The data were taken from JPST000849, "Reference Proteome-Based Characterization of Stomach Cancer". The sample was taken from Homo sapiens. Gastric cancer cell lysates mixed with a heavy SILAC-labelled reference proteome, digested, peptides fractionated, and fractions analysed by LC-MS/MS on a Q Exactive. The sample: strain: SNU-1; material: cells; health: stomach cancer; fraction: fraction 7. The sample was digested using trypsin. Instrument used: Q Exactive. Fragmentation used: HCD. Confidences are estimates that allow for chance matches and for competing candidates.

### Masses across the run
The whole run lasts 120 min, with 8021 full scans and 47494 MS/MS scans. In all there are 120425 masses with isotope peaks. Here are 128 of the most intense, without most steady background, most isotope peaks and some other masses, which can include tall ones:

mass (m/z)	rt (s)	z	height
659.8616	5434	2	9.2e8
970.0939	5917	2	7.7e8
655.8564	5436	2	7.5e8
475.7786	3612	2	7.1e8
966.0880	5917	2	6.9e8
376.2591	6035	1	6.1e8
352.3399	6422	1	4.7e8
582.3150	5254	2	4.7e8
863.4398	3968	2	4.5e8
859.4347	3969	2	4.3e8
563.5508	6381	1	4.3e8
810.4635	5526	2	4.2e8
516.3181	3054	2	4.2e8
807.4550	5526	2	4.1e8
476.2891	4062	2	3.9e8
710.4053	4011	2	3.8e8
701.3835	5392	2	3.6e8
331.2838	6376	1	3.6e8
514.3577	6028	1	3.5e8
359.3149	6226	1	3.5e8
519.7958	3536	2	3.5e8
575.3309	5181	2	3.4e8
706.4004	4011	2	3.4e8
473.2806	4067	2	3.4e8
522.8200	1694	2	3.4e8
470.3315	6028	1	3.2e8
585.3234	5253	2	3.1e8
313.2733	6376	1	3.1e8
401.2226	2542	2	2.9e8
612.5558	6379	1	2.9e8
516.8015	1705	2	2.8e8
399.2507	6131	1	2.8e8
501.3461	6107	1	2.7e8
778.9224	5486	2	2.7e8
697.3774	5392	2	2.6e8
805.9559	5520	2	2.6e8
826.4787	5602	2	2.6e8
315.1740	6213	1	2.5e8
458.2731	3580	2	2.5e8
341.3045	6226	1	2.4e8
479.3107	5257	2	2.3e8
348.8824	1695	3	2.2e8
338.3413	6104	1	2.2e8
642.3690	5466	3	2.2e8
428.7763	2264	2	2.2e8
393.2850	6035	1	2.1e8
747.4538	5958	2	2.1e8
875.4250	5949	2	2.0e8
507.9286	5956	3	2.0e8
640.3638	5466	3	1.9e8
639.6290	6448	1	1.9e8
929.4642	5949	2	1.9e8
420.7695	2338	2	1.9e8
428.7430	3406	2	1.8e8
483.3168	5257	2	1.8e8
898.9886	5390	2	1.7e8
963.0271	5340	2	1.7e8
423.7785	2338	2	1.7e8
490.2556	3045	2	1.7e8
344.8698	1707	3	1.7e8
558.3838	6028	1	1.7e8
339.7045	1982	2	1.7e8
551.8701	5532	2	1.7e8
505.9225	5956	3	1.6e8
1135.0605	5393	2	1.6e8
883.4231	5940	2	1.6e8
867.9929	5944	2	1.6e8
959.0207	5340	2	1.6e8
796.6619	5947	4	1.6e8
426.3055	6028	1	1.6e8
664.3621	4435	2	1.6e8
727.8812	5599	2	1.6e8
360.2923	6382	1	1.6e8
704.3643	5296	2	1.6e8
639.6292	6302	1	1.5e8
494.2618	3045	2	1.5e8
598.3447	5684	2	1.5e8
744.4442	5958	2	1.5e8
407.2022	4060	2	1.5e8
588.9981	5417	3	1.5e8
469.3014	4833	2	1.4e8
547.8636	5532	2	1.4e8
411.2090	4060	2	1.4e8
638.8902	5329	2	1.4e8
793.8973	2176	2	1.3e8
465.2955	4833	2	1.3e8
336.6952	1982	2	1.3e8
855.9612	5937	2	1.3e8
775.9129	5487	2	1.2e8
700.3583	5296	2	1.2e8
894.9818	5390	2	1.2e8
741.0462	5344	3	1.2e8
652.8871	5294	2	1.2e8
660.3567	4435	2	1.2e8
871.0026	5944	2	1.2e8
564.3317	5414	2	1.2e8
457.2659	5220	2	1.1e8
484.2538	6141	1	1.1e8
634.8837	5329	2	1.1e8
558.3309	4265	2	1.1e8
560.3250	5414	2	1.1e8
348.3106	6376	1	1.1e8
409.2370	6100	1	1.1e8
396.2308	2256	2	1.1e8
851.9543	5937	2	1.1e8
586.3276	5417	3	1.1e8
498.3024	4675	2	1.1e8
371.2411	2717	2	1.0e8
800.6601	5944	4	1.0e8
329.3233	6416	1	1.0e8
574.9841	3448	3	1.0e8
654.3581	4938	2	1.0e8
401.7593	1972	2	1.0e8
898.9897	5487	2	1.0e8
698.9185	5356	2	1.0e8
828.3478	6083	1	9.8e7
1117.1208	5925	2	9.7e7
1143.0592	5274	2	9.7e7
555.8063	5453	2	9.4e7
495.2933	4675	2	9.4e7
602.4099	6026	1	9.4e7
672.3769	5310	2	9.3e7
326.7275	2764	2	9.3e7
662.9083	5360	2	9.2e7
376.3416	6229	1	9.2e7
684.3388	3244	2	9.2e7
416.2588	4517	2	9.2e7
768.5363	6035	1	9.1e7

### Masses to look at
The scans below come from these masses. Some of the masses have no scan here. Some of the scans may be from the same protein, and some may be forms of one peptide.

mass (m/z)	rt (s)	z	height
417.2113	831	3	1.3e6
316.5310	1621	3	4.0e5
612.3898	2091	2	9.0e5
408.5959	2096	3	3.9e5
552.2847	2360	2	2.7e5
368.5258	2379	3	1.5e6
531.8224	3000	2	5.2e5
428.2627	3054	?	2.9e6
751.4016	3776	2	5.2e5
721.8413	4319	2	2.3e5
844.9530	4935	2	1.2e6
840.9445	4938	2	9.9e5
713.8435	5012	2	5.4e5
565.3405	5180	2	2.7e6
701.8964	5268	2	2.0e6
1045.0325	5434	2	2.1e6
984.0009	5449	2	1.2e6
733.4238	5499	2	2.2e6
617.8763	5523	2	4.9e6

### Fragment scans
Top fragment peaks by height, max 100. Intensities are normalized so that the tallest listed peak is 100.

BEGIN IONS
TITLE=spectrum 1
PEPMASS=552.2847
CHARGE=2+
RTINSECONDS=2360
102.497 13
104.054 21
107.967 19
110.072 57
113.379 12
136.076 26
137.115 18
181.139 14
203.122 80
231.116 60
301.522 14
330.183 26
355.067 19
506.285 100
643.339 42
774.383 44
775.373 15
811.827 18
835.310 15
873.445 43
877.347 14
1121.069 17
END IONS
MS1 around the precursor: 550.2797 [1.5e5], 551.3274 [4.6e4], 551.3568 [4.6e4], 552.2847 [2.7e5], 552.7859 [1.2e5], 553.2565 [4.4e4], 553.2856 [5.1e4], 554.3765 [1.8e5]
Peak annotations: {"181.139": "y1+ +R(+6.02)", "506.285": "y4+ +PMP", "643.339": "y5+ +H", "774.383": "y6+ +M", "873.445": "y7+ +V", "231.116": "b2+ +MV", "330.183": "b3+ +V", "203.122": "a2+", "104.054": "imm(M)", "110.072": "imm(H)"}
Peptide candidates:
1. MVVMHPMPR(+6.02), almost certain, 99%
Protein: Multifunctional protein CAD (CAD, P27708)

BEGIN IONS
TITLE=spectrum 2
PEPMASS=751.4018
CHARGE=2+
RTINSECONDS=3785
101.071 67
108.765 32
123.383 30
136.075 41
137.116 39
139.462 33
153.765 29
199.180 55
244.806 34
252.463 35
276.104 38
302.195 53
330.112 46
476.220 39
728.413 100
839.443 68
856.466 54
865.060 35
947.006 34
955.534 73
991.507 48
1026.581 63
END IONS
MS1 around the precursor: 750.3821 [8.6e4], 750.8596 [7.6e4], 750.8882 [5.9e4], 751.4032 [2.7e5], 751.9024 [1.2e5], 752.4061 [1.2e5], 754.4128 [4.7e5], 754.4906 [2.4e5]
Peak annotations: {"302.195": "y2+ +FK(+8.01)", "728.413": "y6+", "856.466": "y7+ +Q", "955.534": "y8+ +V", "1026.581": "y9+ +A", "476.220": "b4+", "137.116": "y1-H2O+", "839.443": "y7-NH3+", "101.071": "imm(Q)"}
Peptide candidates:
1. LSQM(+15.99)AVQGLQQFK(+8.01), highly likely, 90%
Protein: Translocation protein SEC63 homolog (SEC63, Q9UGP8)

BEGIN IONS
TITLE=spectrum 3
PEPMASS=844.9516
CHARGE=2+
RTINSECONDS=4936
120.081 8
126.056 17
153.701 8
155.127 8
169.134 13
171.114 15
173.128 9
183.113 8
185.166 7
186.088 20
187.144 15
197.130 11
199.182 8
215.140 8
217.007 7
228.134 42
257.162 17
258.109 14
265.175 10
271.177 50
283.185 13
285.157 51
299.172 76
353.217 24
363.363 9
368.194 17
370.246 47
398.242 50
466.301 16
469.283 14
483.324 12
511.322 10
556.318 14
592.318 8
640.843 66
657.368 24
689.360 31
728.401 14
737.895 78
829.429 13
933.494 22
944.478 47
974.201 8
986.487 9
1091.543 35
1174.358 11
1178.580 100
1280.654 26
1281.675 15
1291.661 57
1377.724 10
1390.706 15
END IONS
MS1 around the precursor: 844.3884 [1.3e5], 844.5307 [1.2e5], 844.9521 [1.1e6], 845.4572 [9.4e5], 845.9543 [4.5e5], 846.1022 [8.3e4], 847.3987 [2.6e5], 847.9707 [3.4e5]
Peak annotations: {"155.127": "y1+ +K(+8.01)", "283.185": "y2+ +Q", "469.283": "y4+ +SV", "556.318": "y5+ +S", "657.368": "y6+ +T", "728.401": "y7+ +A", "944.478": "y9+ +SE", "1091.543": "y10+ +F", "1178.580": "y11+ +S", "1291.661": "y12+ +L", "171.114": "b2+ +LG", "228.134": "b3+ +G", "299.172": "b4+ +A", "398.242": "b5+ +V", "511.322": "b6+ +L", "265.175": "y2-H2O+", "271.177": "a4+", "370.246": "a5+", "186.088": "internal GGA", "285.157": "internal GGAV", "120.081": "imm(F)"}
Peptide candidates:
1. LGGAVLSFSEATSSVQK(+8.01), almost certain, 99%
Protein: Multifunctional protein CAD (CAD, P27708)

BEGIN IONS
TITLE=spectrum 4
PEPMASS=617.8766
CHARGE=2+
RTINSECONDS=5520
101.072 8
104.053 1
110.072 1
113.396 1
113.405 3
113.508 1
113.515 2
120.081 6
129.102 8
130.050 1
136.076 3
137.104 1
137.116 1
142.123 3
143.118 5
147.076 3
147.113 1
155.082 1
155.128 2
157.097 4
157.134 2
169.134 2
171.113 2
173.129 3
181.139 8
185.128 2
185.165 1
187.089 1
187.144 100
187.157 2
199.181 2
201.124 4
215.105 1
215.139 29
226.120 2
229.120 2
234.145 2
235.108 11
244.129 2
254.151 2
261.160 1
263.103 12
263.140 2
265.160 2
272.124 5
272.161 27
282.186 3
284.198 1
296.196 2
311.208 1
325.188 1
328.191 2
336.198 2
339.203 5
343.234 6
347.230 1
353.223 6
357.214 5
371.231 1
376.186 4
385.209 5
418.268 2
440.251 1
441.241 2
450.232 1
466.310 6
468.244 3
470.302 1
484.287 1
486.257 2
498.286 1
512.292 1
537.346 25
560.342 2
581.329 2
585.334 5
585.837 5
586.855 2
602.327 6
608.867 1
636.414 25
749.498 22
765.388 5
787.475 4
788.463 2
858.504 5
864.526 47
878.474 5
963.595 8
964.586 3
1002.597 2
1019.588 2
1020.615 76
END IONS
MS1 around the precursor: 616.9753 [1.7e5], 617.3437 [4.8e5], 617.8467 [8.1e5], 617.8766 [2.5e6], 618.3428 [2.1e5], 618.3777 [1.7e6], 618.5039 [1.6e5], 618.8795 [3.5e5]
Peak annotations: {"181.139": "y1+ +R(+6.02)", "282.186": "y2+ +T", "353.223": "y3+ +A", "466.310": "y4+ +L", "537.346": "y5+ +A", "636.414": "y6+ +V", "749.498": "y7+ +L", "864.526": "y8+ +D", "963.595": "y9+ +V", "1020.615": "y10+ +G", "215.139": "b2+ +TL", "272.161": "b3+ +G", "371.231": "b4+ +V", "486.257": "b5+ +D", "265.160": "y2-NH3+", "336.198": "y3-NH3+", "1002.597": "y10-H2O+", "254.151": "b3-H2O+", "468.244": "b5-H2O+", "581.329": "b6-H2O+", "187.144": "a2+", "343.234": "a4+", "608.867": "parent-H2O++", "129.102": "internal GV-CO", "143.118": "internal LG-CO", "157.097": "internal GV", "157.134": "internal AL-CO", "171.113": "internal LG", "185.128": "internal AL", "201.124": "internal DL-CO", "215.105": "internal VD", "229.120": "internal DL", "272.124": "internal GVD", "284.198": "internal LVA", "357.214": "internal ALAT", "385.209": "internal LGVD"}
Peptide candidates:
1. TLGVDLVALATR(+6.02), almost certain, 99%
Protein: Multifunctional protein CAD (CAD, P27708)

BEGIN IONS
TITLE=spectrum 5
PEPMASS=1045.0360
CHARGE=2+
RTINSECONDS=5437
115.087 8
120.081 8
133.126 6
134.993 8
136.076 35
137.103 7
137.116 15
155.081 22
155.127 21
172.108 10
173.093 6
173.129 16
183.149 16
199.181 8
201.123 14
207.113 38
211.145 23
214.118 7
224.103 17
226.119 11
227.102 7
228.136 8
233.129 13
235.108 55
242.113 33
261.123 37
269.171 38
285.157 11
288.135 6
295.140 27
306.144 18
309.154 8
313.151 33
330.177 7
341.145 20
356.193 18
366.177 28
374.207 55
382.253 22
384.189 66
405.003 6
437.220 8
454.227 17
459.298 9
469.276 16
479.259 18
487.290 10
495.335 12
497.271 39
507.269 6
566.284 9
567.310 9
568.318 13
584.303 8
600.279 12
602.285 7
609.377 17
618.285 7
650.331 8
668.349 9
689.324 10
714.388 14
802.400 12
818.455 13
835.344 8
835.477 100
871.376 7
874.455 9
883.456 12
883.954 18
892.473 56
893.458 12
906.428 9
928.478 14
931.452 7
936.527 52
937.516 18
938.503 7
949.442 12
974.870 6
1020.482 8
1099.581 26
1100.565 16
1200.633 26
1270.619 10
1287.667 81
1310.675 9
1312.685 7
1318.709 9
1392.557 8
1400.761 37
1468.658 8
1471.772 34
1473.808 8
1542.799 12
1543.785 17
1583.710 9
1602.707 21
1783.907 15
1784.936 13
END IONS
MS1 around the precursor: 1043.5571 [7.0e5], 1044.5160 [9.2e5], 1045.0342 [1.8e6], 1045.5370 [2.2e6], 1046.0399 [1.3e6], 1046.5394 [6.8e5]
Peak annotations: {"155.127": "y1+ +K(+8.01)", "269.171": "y2+ +N", "382.253": "y3+ +L", "495.335": "y4+ +L", "609.377": "y5+ +N", "835.477": "y7+ +PE", "936.527": "y8+ +T", "1099.581": "y9+ +Y", "1200.633": "y10+ +T", "1287.667": "y11+ +S", "1400.761": "y12+ +L", "1471.772": "y13+ +A", "1542.799": "y14+ +A", "1783.907": "y17+ +PGS", "892.473": "y17++", "235.108": "b2+ +SF", "306.144": "b3+ +A", "618.285": "b7+", "689.324": "b8+ +A", "802.400": "b9+ +L", "137.116": "y1-H2O+", "818.455": "y7-NH3+", "1270.619": "y11-NH3+", "883.456": "y17-H2O++", "883.954": "y17-NH3++", "288.135": "b3-H2O+", "600.279": "b7-H2O+", "207.113": "a2+", "155.081": "internal PG", "173.129": "internal LS-CO", "201.123": "internal LS", "224.103": "internal PGS-H2O", "226.119": "internal APG", "227.102": "internal PE", "228.136": "internal NL", "242.113": "internal PGS", "313.151": "internal APGS", "341.145": "internal PEN", "384.189": "internal PGSAA", "454.227": "internal PENL", "497.271": "internal PGSAAL", "567.310": "internal PENLL", "120.081": "imm(F)", "136.076": "imm(Y)"}
Peptide candidates:
1. SFAPGSAALSTYTPENLLNK(+8.01), almost certain, 99%
Protein: Protein LRATD2 (LRATD2, Q96KN1)

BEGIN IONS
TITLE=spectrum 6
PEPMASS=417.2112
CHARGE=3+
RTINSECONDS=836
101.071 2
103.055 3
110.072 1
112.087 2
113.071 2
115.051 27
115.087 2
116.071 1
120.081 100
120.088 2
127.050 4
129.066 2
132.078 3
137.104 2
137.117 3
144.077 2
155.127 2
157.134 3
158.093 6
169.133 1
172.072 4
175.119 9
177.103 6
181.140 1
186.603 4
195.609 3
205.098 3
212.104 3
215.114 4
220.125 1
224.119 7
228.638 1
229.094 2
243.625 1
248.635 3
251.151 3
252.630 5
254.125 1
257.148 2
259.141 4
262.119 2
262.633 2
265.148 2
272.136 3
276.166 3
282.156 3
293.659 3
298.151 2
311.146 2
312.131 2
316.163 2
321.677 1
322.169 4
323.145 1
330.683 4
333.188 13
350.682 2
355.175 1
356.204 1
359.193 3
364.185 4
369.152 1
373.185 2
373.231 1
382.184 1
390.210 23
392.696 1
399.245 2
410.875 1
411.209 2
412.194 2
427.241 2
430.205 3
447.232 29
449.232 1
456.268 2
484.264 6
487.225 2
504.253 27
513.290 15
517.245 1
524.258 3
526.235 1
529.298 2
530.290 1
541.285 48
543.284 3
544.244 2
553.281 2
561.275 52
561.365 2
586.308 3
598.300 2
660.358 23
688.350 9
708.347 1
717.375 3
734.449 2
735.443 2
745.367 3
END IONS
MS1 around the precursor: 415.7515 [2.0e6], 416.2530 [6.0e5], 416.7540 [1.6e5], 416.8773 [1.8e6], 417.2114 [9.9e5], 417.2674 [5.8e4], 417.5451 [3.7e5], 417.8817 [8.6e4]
Peak annotations: {"175.119": "y1+ +R", "276.166": "y2+ +T", "333.188": "y3+ +G", "390.210": "y4+ +G", "195.609": "y4++", "447.232": "y5+ +G", "224.119": "y5++", "158.093": "y1-NH3+", "259.141": "y2-NH3+", "316.163": "y3-NH3+", "373.185": "y4-NH3+", "186.603": "y4-H2O++", "430.205": "y5-NH3+", "215.114": "y5-H2O++", "411.209": "parent-H2O+++", "112.087": "imm(R-NH3)"}
Peptide candidates:
1. (+42.01)-AAIYGGVEGGGTR, highly likely, 90%
Protein: N-acetyl-D-glucosamine kinase (NAGK, Q9UJ70)

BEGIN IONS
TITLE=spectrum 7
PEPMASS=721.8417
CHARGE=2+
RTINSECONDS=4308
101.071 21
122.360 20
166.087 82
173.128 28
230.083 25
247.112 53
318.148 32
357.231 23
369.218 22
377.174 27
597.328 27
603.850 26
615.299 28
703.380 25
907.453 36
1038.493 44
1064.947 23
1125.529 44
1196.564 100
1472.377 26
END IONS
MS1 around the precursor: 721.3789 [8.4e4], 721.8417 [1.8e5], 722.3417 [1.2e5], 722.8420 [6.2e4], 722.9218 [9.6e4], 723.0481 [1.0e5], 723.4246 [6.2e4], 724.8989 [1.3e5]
Peak annotations: {"369.218": "y3+ +STR(+6.02)", "597.328": "y5+ +EV", "907.453": "y7+ +FY", "1038.493": "y8+ +M", "1125.529": "y9+ +S", "1196.564": "y10+ +A", "247.112": "b2+ +VM(+15.99)", "318.148": "b3+ +A"}
Peptide candidates:
1. VM(+15.99)ASMFYEVSTR(+6.02), almost certain, 99%
Protein: Multifunctional protein CAD (CAD, P27708)

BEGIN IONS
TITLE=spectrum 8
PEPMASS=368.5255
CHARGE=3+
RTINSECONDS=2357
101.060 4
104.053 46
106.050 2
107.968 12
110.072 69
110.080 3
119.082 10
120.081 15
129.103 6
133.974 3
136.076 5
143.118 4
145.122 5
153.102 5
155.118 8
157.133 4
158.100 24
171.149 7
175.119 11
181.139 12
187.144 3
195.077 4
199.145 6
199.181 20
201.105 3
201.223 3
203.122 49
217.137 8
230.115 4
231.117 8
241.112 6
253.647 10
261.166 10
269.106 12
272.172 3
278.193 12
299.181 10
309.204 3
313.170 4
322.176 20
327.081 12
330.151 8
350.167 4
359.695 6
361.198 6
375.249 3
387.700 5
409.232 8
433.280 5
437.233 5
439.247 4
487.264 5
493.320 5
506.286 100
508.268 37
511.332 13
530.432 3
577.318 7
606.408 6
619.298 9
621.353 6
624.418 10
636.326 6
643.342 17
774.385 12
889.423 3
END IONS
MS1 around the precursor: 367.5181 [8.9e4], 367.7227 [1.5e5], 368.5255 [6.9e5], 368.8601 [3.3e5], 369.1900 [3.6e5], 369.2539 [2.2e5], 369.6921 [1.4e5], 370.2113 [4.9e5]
Same neutral mass as scan 1, in a different charge state and at about the same time. The peaks in common include scan 1's b2+, y1+, y4+, y5+ and y6+.
Peak annotations: {"181.139": "y1+ +R(+6.02)", "278.193": "y2+ +P", "409.232": "y3+ +M", "506.286": "y4+ +P", "253.647": "y4++", "643.342": "y5+ +H", "322.176": "y5++", "774.385": "y6+ +M", "387.700": "y6++", "437.233": "y7++ +V", "231.117": "b2+ +MV", "261.166": "y2-NH3+", "203.122": "a2+", "171.149": "internal VV-CO", "199.145": "internal VV", "241.112": "internal MH-CO", "269.106": "internal MH", "104.053": "imm(M)", "110.072": "imm(H)"}
Peptide candidates:
1. MVVMHPMPR(+6.02), almost certain, 99%
Protein: Multifunctional protein CAD (CAD, P27708)

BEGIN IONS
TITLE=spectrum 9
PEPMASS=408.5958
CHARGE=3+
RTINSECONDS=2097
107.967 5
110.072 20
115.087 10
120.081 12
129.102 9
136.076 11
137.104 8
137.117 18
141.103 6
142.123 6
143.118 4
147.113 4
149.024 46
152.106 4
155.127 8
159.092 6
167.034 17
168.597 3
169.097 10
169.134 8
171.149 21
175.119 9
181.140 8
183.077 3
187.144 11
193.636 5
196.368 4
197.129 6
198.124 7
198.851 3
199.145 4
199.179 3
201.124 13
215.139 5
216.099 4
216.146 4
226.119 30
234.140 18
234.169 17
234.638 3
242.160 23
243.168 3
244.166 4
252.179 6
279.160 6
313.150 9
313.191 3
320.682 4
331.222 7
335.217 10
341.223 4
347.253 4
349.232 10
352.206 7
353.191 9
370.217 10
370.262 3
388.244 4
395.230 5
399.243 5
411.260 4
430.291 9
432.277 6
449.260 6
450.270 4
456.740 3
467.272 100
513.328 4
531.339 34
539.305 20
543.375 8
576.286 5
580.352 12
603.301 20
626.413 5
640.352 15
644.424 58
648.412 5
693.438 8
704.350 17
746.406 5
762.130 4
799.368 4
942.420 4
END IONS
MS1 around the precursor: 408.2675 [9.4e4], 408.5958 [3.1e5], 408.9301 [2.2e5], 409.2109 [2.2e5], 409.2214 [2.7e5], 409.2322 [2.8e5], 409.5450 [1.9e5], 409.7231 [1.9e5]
Peak annotations: {"155.127": "y1+ +K(+8.01)", "242.160": "y2+ +S", "370.217": "y3+ +Q", "467.272": "y4+ +P", "234.140": "y4++", "580.352": "y5+ +L", "693.438": "y6+ +L", "234.169": "b2+ +K(+8.01)P", "335.217": "b3+ +T", "432.277": "b4+ +P", "531.339": "b5+ +V", "644.424": "b6+ +L", "137.117": "y1-H2O+", "352.206": "y3-H2O+", "353.191": "y3-NH3+", "449.260": "y4-H2O+", "388.244": "y7-NH3++", "513.328": "b5-H2O+", "626.413": "b6-H2O+", "313.150": "internal PQS", "395.230": "internal PTPV", "411.260": "internal TPVL", "648.412": "internal PVLLPQ"}
Peptide candidates:
1. K(+8.01)PTPVLLPQSK(+8.01), almost certain, 99%
Protein: Translocation protein SEC63 homolog (SEC63, Q9UGP8)

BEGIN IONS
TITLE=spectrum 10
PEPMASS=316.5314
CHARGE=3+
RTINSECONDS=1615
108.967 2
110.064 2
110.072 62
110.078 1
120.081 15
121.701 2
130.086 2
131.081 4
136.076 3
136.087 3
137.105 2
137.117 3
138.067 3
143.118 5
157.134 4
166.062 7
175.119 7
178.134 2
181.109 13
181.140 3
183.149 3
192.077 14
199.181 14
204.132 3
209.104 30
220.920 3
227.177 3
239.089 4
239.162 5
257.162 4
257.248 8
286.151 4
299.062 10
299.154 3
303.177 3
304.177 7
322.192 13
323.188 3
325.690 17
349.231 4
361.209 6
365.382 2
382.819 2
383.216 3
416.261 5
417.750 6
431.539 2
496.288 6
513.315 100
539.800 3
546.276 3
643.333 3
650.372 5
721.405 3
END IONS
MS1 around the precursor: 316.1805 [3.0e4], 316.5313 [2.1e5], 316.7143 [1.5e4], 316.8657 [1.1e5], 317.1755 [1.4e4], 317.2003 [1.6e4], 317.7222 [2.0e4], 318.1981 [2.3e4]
Peak annotations: {"175.119": "y1+ +R", "303.177": "y2+ +Q", "416.261": "y3+ +L", "513.315": "y4+ +P", "257.162": "y4++", "650.372": "y5+ +H", "325.690": "y5++", "721.405": "y6+ +A", "361.209": "y6++", "417.750": "y7++ +L", "227.177": "b2+ +LL", "286.151": "y2-NH3+", "496.288": "y4-NH3+", "199.181": "a2+", "181.109": "internal AH-CO", "209.104": "internal AH", "110.072": "imm(H)"}
Peptide candidates:
1. LLAHPLQR, almost certain, 99%
Protein: BRISC and BRCA1-A complex member 1 (BABAM1, Q9NWV8)

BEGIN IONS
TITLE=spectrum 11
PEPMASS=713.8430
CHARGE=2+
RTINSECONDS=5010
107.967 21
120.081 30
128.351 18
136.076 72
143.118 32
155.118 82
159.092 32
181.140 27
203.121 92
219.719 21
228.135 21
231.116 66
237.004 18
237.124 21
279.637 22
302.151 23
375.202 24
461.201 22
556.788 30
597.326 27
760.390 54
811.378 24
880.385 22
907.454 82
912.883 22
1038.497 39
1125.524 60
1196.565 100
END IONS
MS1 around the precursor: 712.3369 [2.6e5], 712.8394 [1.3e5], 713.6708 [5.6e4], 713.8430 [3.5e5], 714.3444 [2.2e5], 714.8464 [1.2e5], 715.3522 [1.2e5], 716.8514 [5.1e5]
Against scan 7, this peptide measures about 16.00 Da lighter. Recurring here: scan 7's y5+, y7+, y8+, y9+ and y10+. Shifted by that mass: that scan's b2+ to 231.116, b3+ to 302.151.
Peak annotations: {"181.140": "y1+ +R(+6.02)", "597.326": "y5+", "760.390": "y6+ +Y", "907.454": "y7+ +F", "1038.497": "y8+ +M", "1125.524": "y9+ +S", "1196.565": "y10+ +A", "231.116": "b2+ +VM", "302.151": "b3+ +A", "203.121": "a2+", "120.081": "imm(F)", "136.076": "imm(Y)"}
Peptide candidates:
1. VMASMFYEVSTR(+6.02), almost certain, 99%
Protein: Multifunctional protein CAD (CAD, P27708)

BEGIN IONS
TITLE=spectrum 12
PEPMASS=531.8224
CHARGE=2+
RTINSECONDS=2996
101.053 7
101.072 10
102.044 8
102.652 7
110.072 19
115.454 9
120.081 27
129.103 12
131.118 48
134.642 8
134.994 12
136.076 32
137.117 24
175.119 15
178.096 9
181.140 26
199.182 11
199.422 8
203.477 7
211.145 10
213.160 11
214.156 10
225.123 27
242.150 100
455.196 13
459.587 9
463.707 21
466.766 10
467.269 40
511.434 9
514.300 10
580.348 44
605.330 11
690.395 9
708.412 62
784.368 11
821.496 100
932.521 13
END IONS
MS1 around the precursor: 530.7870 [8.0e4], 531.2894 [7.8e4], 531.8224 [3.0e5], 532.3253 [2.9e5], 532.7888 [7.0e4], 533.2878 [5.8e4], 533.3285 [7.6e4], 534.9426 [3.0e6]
Peak annotations: {"181.140": "y1+ +R(+6.02)", "467.269": "y4+ +SAQ", "580.348": "y5+ +L", "708.412": "y6+ +Q", "821.496": "y7+ +I", "242.150": "b2+ +LQ", "690.395": "y6-H2O+", "932.521": "y8-NH3+", "466.766": "y8-NH3++", "225.123": "b2-NH3+", "214.156": "a2+", "101.072": "imm(Q)"}
Peptide candidates:
1. LQIQLSAQR(+6.02), almost certain, 99%
Protein: Protein LRATD2 (LRATD2, Q96KN1)

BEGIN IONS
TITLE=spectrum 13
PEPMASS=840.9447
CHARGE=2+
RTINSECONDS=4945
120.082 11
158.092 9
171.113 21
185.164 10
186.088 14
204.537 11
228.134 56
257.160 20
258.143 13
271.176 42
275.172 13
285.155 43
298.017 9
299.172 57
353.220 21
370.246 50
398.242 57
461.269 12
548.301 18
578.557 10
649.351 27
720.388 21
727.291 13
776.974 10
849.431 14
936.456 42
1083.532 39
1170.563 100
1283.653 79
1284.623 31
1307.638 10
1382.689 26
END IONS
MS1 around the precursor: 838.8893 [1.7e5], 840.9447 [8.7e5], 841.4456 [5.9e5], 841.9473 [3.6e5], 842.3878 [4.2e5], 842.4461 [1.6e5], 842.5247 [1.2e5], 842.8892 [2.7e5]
Relative to scan 3, the neutral mass is about 8.01 Da lighter. Recurring here: that scan's b2+, b3+, b4+ and b5+. Moved by the same mass: scan 3's y2+ to 275.172, y4+ to 461.269, y5+ to 548.301, y6+ to 649.351, y7+ to 720.388.
Peak annotations: {"275.172": "y2+ +QK", "461.269": "y4+ +SV", "548.301": "y5+ +S", "649.351": "y6+ +T", "720.388": "y7+ +A", "849.431": "y8+ +E", "936.456": "y9+ +S", "1083.532": "y10+ +F", "1170.563": "y11+ +S", "1283.653": "y12+ +L", "1382.689": "y13+ +V", "171.113": "b2+ +LG", "228.134": "b3+ +G", "299.172": "b4+ +A", "398.242": "b5+ +V", "1307.638": "b14+", "257.160": "y2-H2O+", "258.143": "y2-NH3+", "271.176": "a4+", "370.246": "a5+", "186.088": "internal GGA", "285.155": "internal GGAV", "120.082": "imm(F)"}
Peptide candidates:
1. LGGAVLSFSEATSSVQK, almost certain, 99%
Protein: Multifunctional protein CAD (CAD, P27708)

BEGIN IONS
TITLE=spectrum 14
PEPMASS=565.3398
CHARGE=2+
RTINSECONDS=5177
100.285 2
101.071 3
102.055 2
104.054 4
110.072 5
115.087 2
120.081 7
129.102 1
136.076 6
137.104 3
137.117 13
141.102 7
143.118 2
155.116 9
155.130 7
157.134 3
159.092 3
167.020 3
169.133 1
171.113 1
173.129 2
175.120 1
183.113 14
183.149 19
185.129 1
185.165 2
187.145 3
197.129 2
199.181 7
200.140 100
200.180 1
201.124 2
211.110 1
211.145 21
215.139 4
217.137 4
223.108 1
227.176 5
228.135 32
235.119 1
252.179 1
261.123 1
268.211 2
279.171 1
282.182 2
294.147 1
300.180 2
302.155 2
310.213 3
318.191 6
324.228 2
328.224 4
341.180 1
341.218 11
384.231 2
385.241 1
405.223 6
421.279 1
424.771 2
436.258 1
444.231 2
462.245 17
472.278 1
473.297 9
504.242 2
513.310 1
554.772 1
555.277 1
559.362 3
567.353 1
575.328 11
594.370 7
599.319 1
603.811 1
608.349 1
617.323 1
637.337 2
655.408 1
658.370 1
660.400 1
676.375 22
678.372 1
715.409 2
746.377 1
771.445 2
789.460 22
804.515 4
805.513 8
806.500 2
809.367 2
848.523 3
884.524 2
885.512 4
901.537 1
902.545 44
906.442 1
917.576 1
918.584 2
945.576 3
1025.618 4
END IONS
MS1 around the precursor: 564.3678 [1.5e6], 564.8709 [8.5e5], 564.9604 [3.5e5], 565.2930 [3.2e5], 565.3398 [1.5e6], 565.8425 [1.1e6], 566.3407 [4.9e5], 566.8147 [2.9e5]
Peak annotations: {"155.130": "y1+ +K(+8.01)", "318.191": "y2+ +Y", "405.223": "y3+ +S", "462.245": "y4+ +G", "575.328": "y5+ +I", "676.375": "y6+ +T", "789.460": "y7+ +L", "902.545": "y8+ +L", "228.135": "b2+ +NI", "341.218": "b3+ +L", "137.117": "y1-H2O+", "300.180": "y2-H2O+", "444.231": "y4-H2O+", "658.370": "y6-H2O+", "771.445": "y7-H2O+", "885.512": "y8-NH3+", "211.110": "b2-NH3+", "200.140": "a2+", "143.118": "internal IG-CO", "171.113": "internal IG", "187.145": "internal LT-CO", "197.129": "internal LT-H2O", "199.181": "internal IL-CO", "215.139": "internal LT", "227.176": "internal IL", "310.213": "internal LLT-H2O", "328.224": "internal LLT", "136.076": "imm(Y)"}
Peptide candidates:
1. NILLTIGSYK(+8.01), almost certain, 99%
Protein: Multifunctional protein CAD (CAD, P27708)

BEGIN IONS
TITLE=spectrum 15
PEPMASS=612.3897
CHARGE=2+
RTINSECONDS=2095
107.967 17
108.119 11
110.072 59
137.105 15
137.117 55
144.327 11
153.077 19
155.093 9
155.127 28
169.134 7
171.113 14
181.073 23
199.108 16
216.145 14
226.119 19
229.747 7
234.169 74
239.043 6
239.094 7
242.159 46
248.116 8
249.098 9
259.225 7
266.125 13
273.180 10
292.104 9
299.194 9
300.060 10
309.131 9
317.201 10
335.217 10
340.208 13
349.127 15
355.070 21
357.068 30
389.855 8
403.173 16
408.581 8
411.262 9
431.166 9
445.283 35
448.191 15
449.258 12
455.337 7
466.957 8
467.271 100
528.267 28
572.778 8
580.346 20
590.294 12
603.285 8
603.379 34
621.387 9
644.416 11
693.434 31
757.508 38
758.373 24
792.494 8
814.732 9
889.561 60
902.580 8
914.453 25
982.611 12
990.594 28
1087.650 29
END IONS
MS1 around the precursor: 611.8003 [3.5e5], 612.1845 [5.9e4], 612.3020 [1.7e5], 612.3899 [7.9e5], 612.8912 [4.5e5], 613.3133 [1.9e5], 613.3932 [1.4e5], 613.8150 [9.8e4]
Same neutral mass as scan 9, in a different charge state and at about the same time. Recurring here: scan 9's b2+, b3+, b6+, y1+, y2+, y4+, y5+ and y6+.
Peak annotations: {"155.127": "y1+ +K(+8.01)", "242.159": "y2+ +S", "467.271": "y4+ +PQ", "580.346": "y5+ +L", "693.434": "y6+ +L", "792.494": "y7+ +V", "889.561": "y8+ +P", "445.283": "y8++", "990.594": "y9+ +T", "1087.650": "y10+ +P", "234.169": "b2+ +K(+8.01)P", "335.217": "b3+ +T", "644.416": "b6+ +PVL", "757.508": "b7+ +L", "982.611": "b9+ +PQ", "137.117": "y1-H2O+", "449.258": "y4-H2O+", "317.201": "b3-H2O+", "603.379": "parent-H2O++", "171.113": "internal PT-CO", "199.108": "internal PT", "226.119": "internal PQ", "411.262": "internal TPVL"}
Peptide candidates:
1. K(+8.01)PTPVLLPQSK(+8.01), almost certain, 99%
Protein: Translocation protein SEC63 homolog (SEC63, Q9UGP8)

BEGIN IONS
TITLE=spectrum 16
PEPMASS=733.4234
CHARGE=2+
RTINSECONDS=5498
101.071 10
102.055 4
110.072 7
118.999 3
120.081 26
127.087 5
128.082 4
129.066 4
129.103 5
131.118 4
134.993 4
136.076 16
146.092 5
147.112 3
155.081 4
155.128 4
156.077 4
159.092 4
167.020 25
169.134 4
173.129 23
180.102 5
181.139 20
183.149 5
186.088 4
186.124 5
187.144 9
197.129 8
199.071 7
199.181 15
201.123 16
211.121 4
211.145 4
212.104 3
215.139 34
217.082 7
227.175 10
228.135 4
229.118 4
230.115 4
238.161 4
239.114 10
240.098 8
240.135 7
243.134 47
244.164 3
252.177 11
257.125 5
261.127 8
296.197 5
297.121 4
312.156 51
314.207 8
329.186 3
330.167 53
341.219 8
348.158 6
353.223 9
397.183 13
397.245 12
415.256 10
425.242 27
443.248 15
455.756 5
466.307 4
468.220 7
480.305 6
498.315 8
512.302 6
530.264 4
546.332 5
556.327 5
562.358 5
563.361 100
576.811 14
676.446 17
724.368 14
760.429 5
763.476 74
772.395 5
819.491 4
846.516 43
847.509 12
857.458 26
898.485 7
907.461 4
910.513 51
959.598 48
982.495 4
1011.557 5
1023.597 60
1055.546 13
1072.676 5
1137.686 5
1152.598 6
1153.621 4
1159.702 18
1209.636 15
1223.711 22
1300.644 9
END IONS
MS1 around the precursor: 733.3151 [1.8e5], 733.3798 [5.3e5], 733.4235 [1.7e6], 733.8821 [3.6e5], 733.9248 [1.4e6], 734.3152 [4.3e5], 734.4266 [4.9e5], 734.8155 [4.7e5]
Peak annotations: {"181.139": "y1+ +R(+6.02)", "252.177": "y2+ +A", "353.223": "y3+ +T", "466.307": "y4+ +L", "563.361": "y5+ +P", "676.446": "y6+ +L", "763.476": "y7+ +S", "910.513": "y8+ +M(+15.99)", "455.756": "y8++", "1023.597": "y9+ +L", "512.302": "y9++", "1223.711": "y11+ +SI", "243.134": "b2+ +IE", "330.167": "b3+ +S", "443.248": "b4+ +I", "556.327": "b5+ +L", "546.332": "y5-NH3+", "846.516": "y8-CH4SO+", "959.598": "y9-CH4SO+", "480.305": "y9-CH4SO++", "1072.676": "y10-CH4SO+", "312.156": "b3-H2O+", "425.242": "b4-H2O+", "772.395": "b7-H2O+", "215.139": "a2+", "415.256": "a4+", "173.129": "internal SI-CO", "183.149": "internal LP-CO", "199.071": "internal ES-H2O", "199.181": "internal IL-CO", "201.123": "internal SI", "211.145": "internal LP", "217.082": "internal ES", "227.175": "internal IL", "261.127": "internal LM(+15.99)", "296.197": "internal SIL-H2O", "314.207": "internal SIL", "348.158": "internal LM(+15.99)S", "102.055": "imm(E)"}
Peptide candidates:
1. IESILM(+15.99)SLPLTAR(+6.02), almost certain, 99%
Protein: Oxygen-dependent coproporphyrinogen-III oxidase, mitochondrial (CPOX, P36551)

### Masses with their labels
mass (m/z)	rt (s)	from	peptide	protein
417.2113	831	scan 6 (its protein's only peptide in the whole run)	(+42.01)-AAIYGGVEGGGTR	NAGK (rests on one peptide)
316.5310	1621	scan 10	LLAHPLQR	BABAM1
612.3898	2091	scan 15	K(+8.01)PTPVLLPQSK(+8.01)	SEC63
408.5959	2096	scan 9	K(+8.01)PTPVLLPQSK(+8.01)	SEC63
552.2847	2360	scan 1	MVVMHPMPR(+6.02)	CAD
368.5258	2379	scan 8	MVVMHPMPR(+6.02)	CAD
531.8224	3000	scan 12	LQIQLSAQR(+6.02)	LRATD2
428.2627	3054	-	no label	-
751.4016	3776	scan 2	LSQM(+15.99)AVQGLQQFK(+8.01)	SEC63
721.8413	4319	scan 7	VM(+15.99)ASMFYEVSTR(+6.02)	CAD
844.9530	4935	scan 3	LGGAVLSFSEATSSVQK(+8.01)	CAD
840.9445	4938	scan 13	LGGAVLSFSEATSSVQK	CAD
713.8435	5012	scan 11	VMASMFYEVSTR(+6.02)	CAD
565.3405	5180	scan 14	NILLTIGSYK(+8.01)	CAD
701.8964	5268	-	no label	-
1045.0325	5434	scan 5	SFAPGSAALSTYTPENLLNK(+8.01)	LRATD2
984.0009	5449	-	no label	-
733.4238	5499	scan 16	IESILM(+15.99)SLPLTAR(+6.02)	CPOX
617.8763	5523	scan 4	TLGVDLVALATR(+6.02)	CAD

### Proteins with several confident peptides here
- Scans 1, 3, 4, 7, 8, 11, 13 and 14: 5 peptides of Multifunctional protein CAD (CAD, P27708). These scans cover residues 1229-1240, 1314-1323, 1964-1975, 1987-2003 and 2179-2187 of its 2225 residues.
- Scans 2, 9 and 15: 2 peptides of Translocation protein SEC63 homolog (SEC63, Q9UGP8). These scans cover residues 369-381 and 535-545 of its 760 residues.
- Scans 5 and 12: 2 peptides of Protein LRATD2 (LRATD2, Q96KN1). These scans cover residues 96-115 and 230-238 of its 310 residues.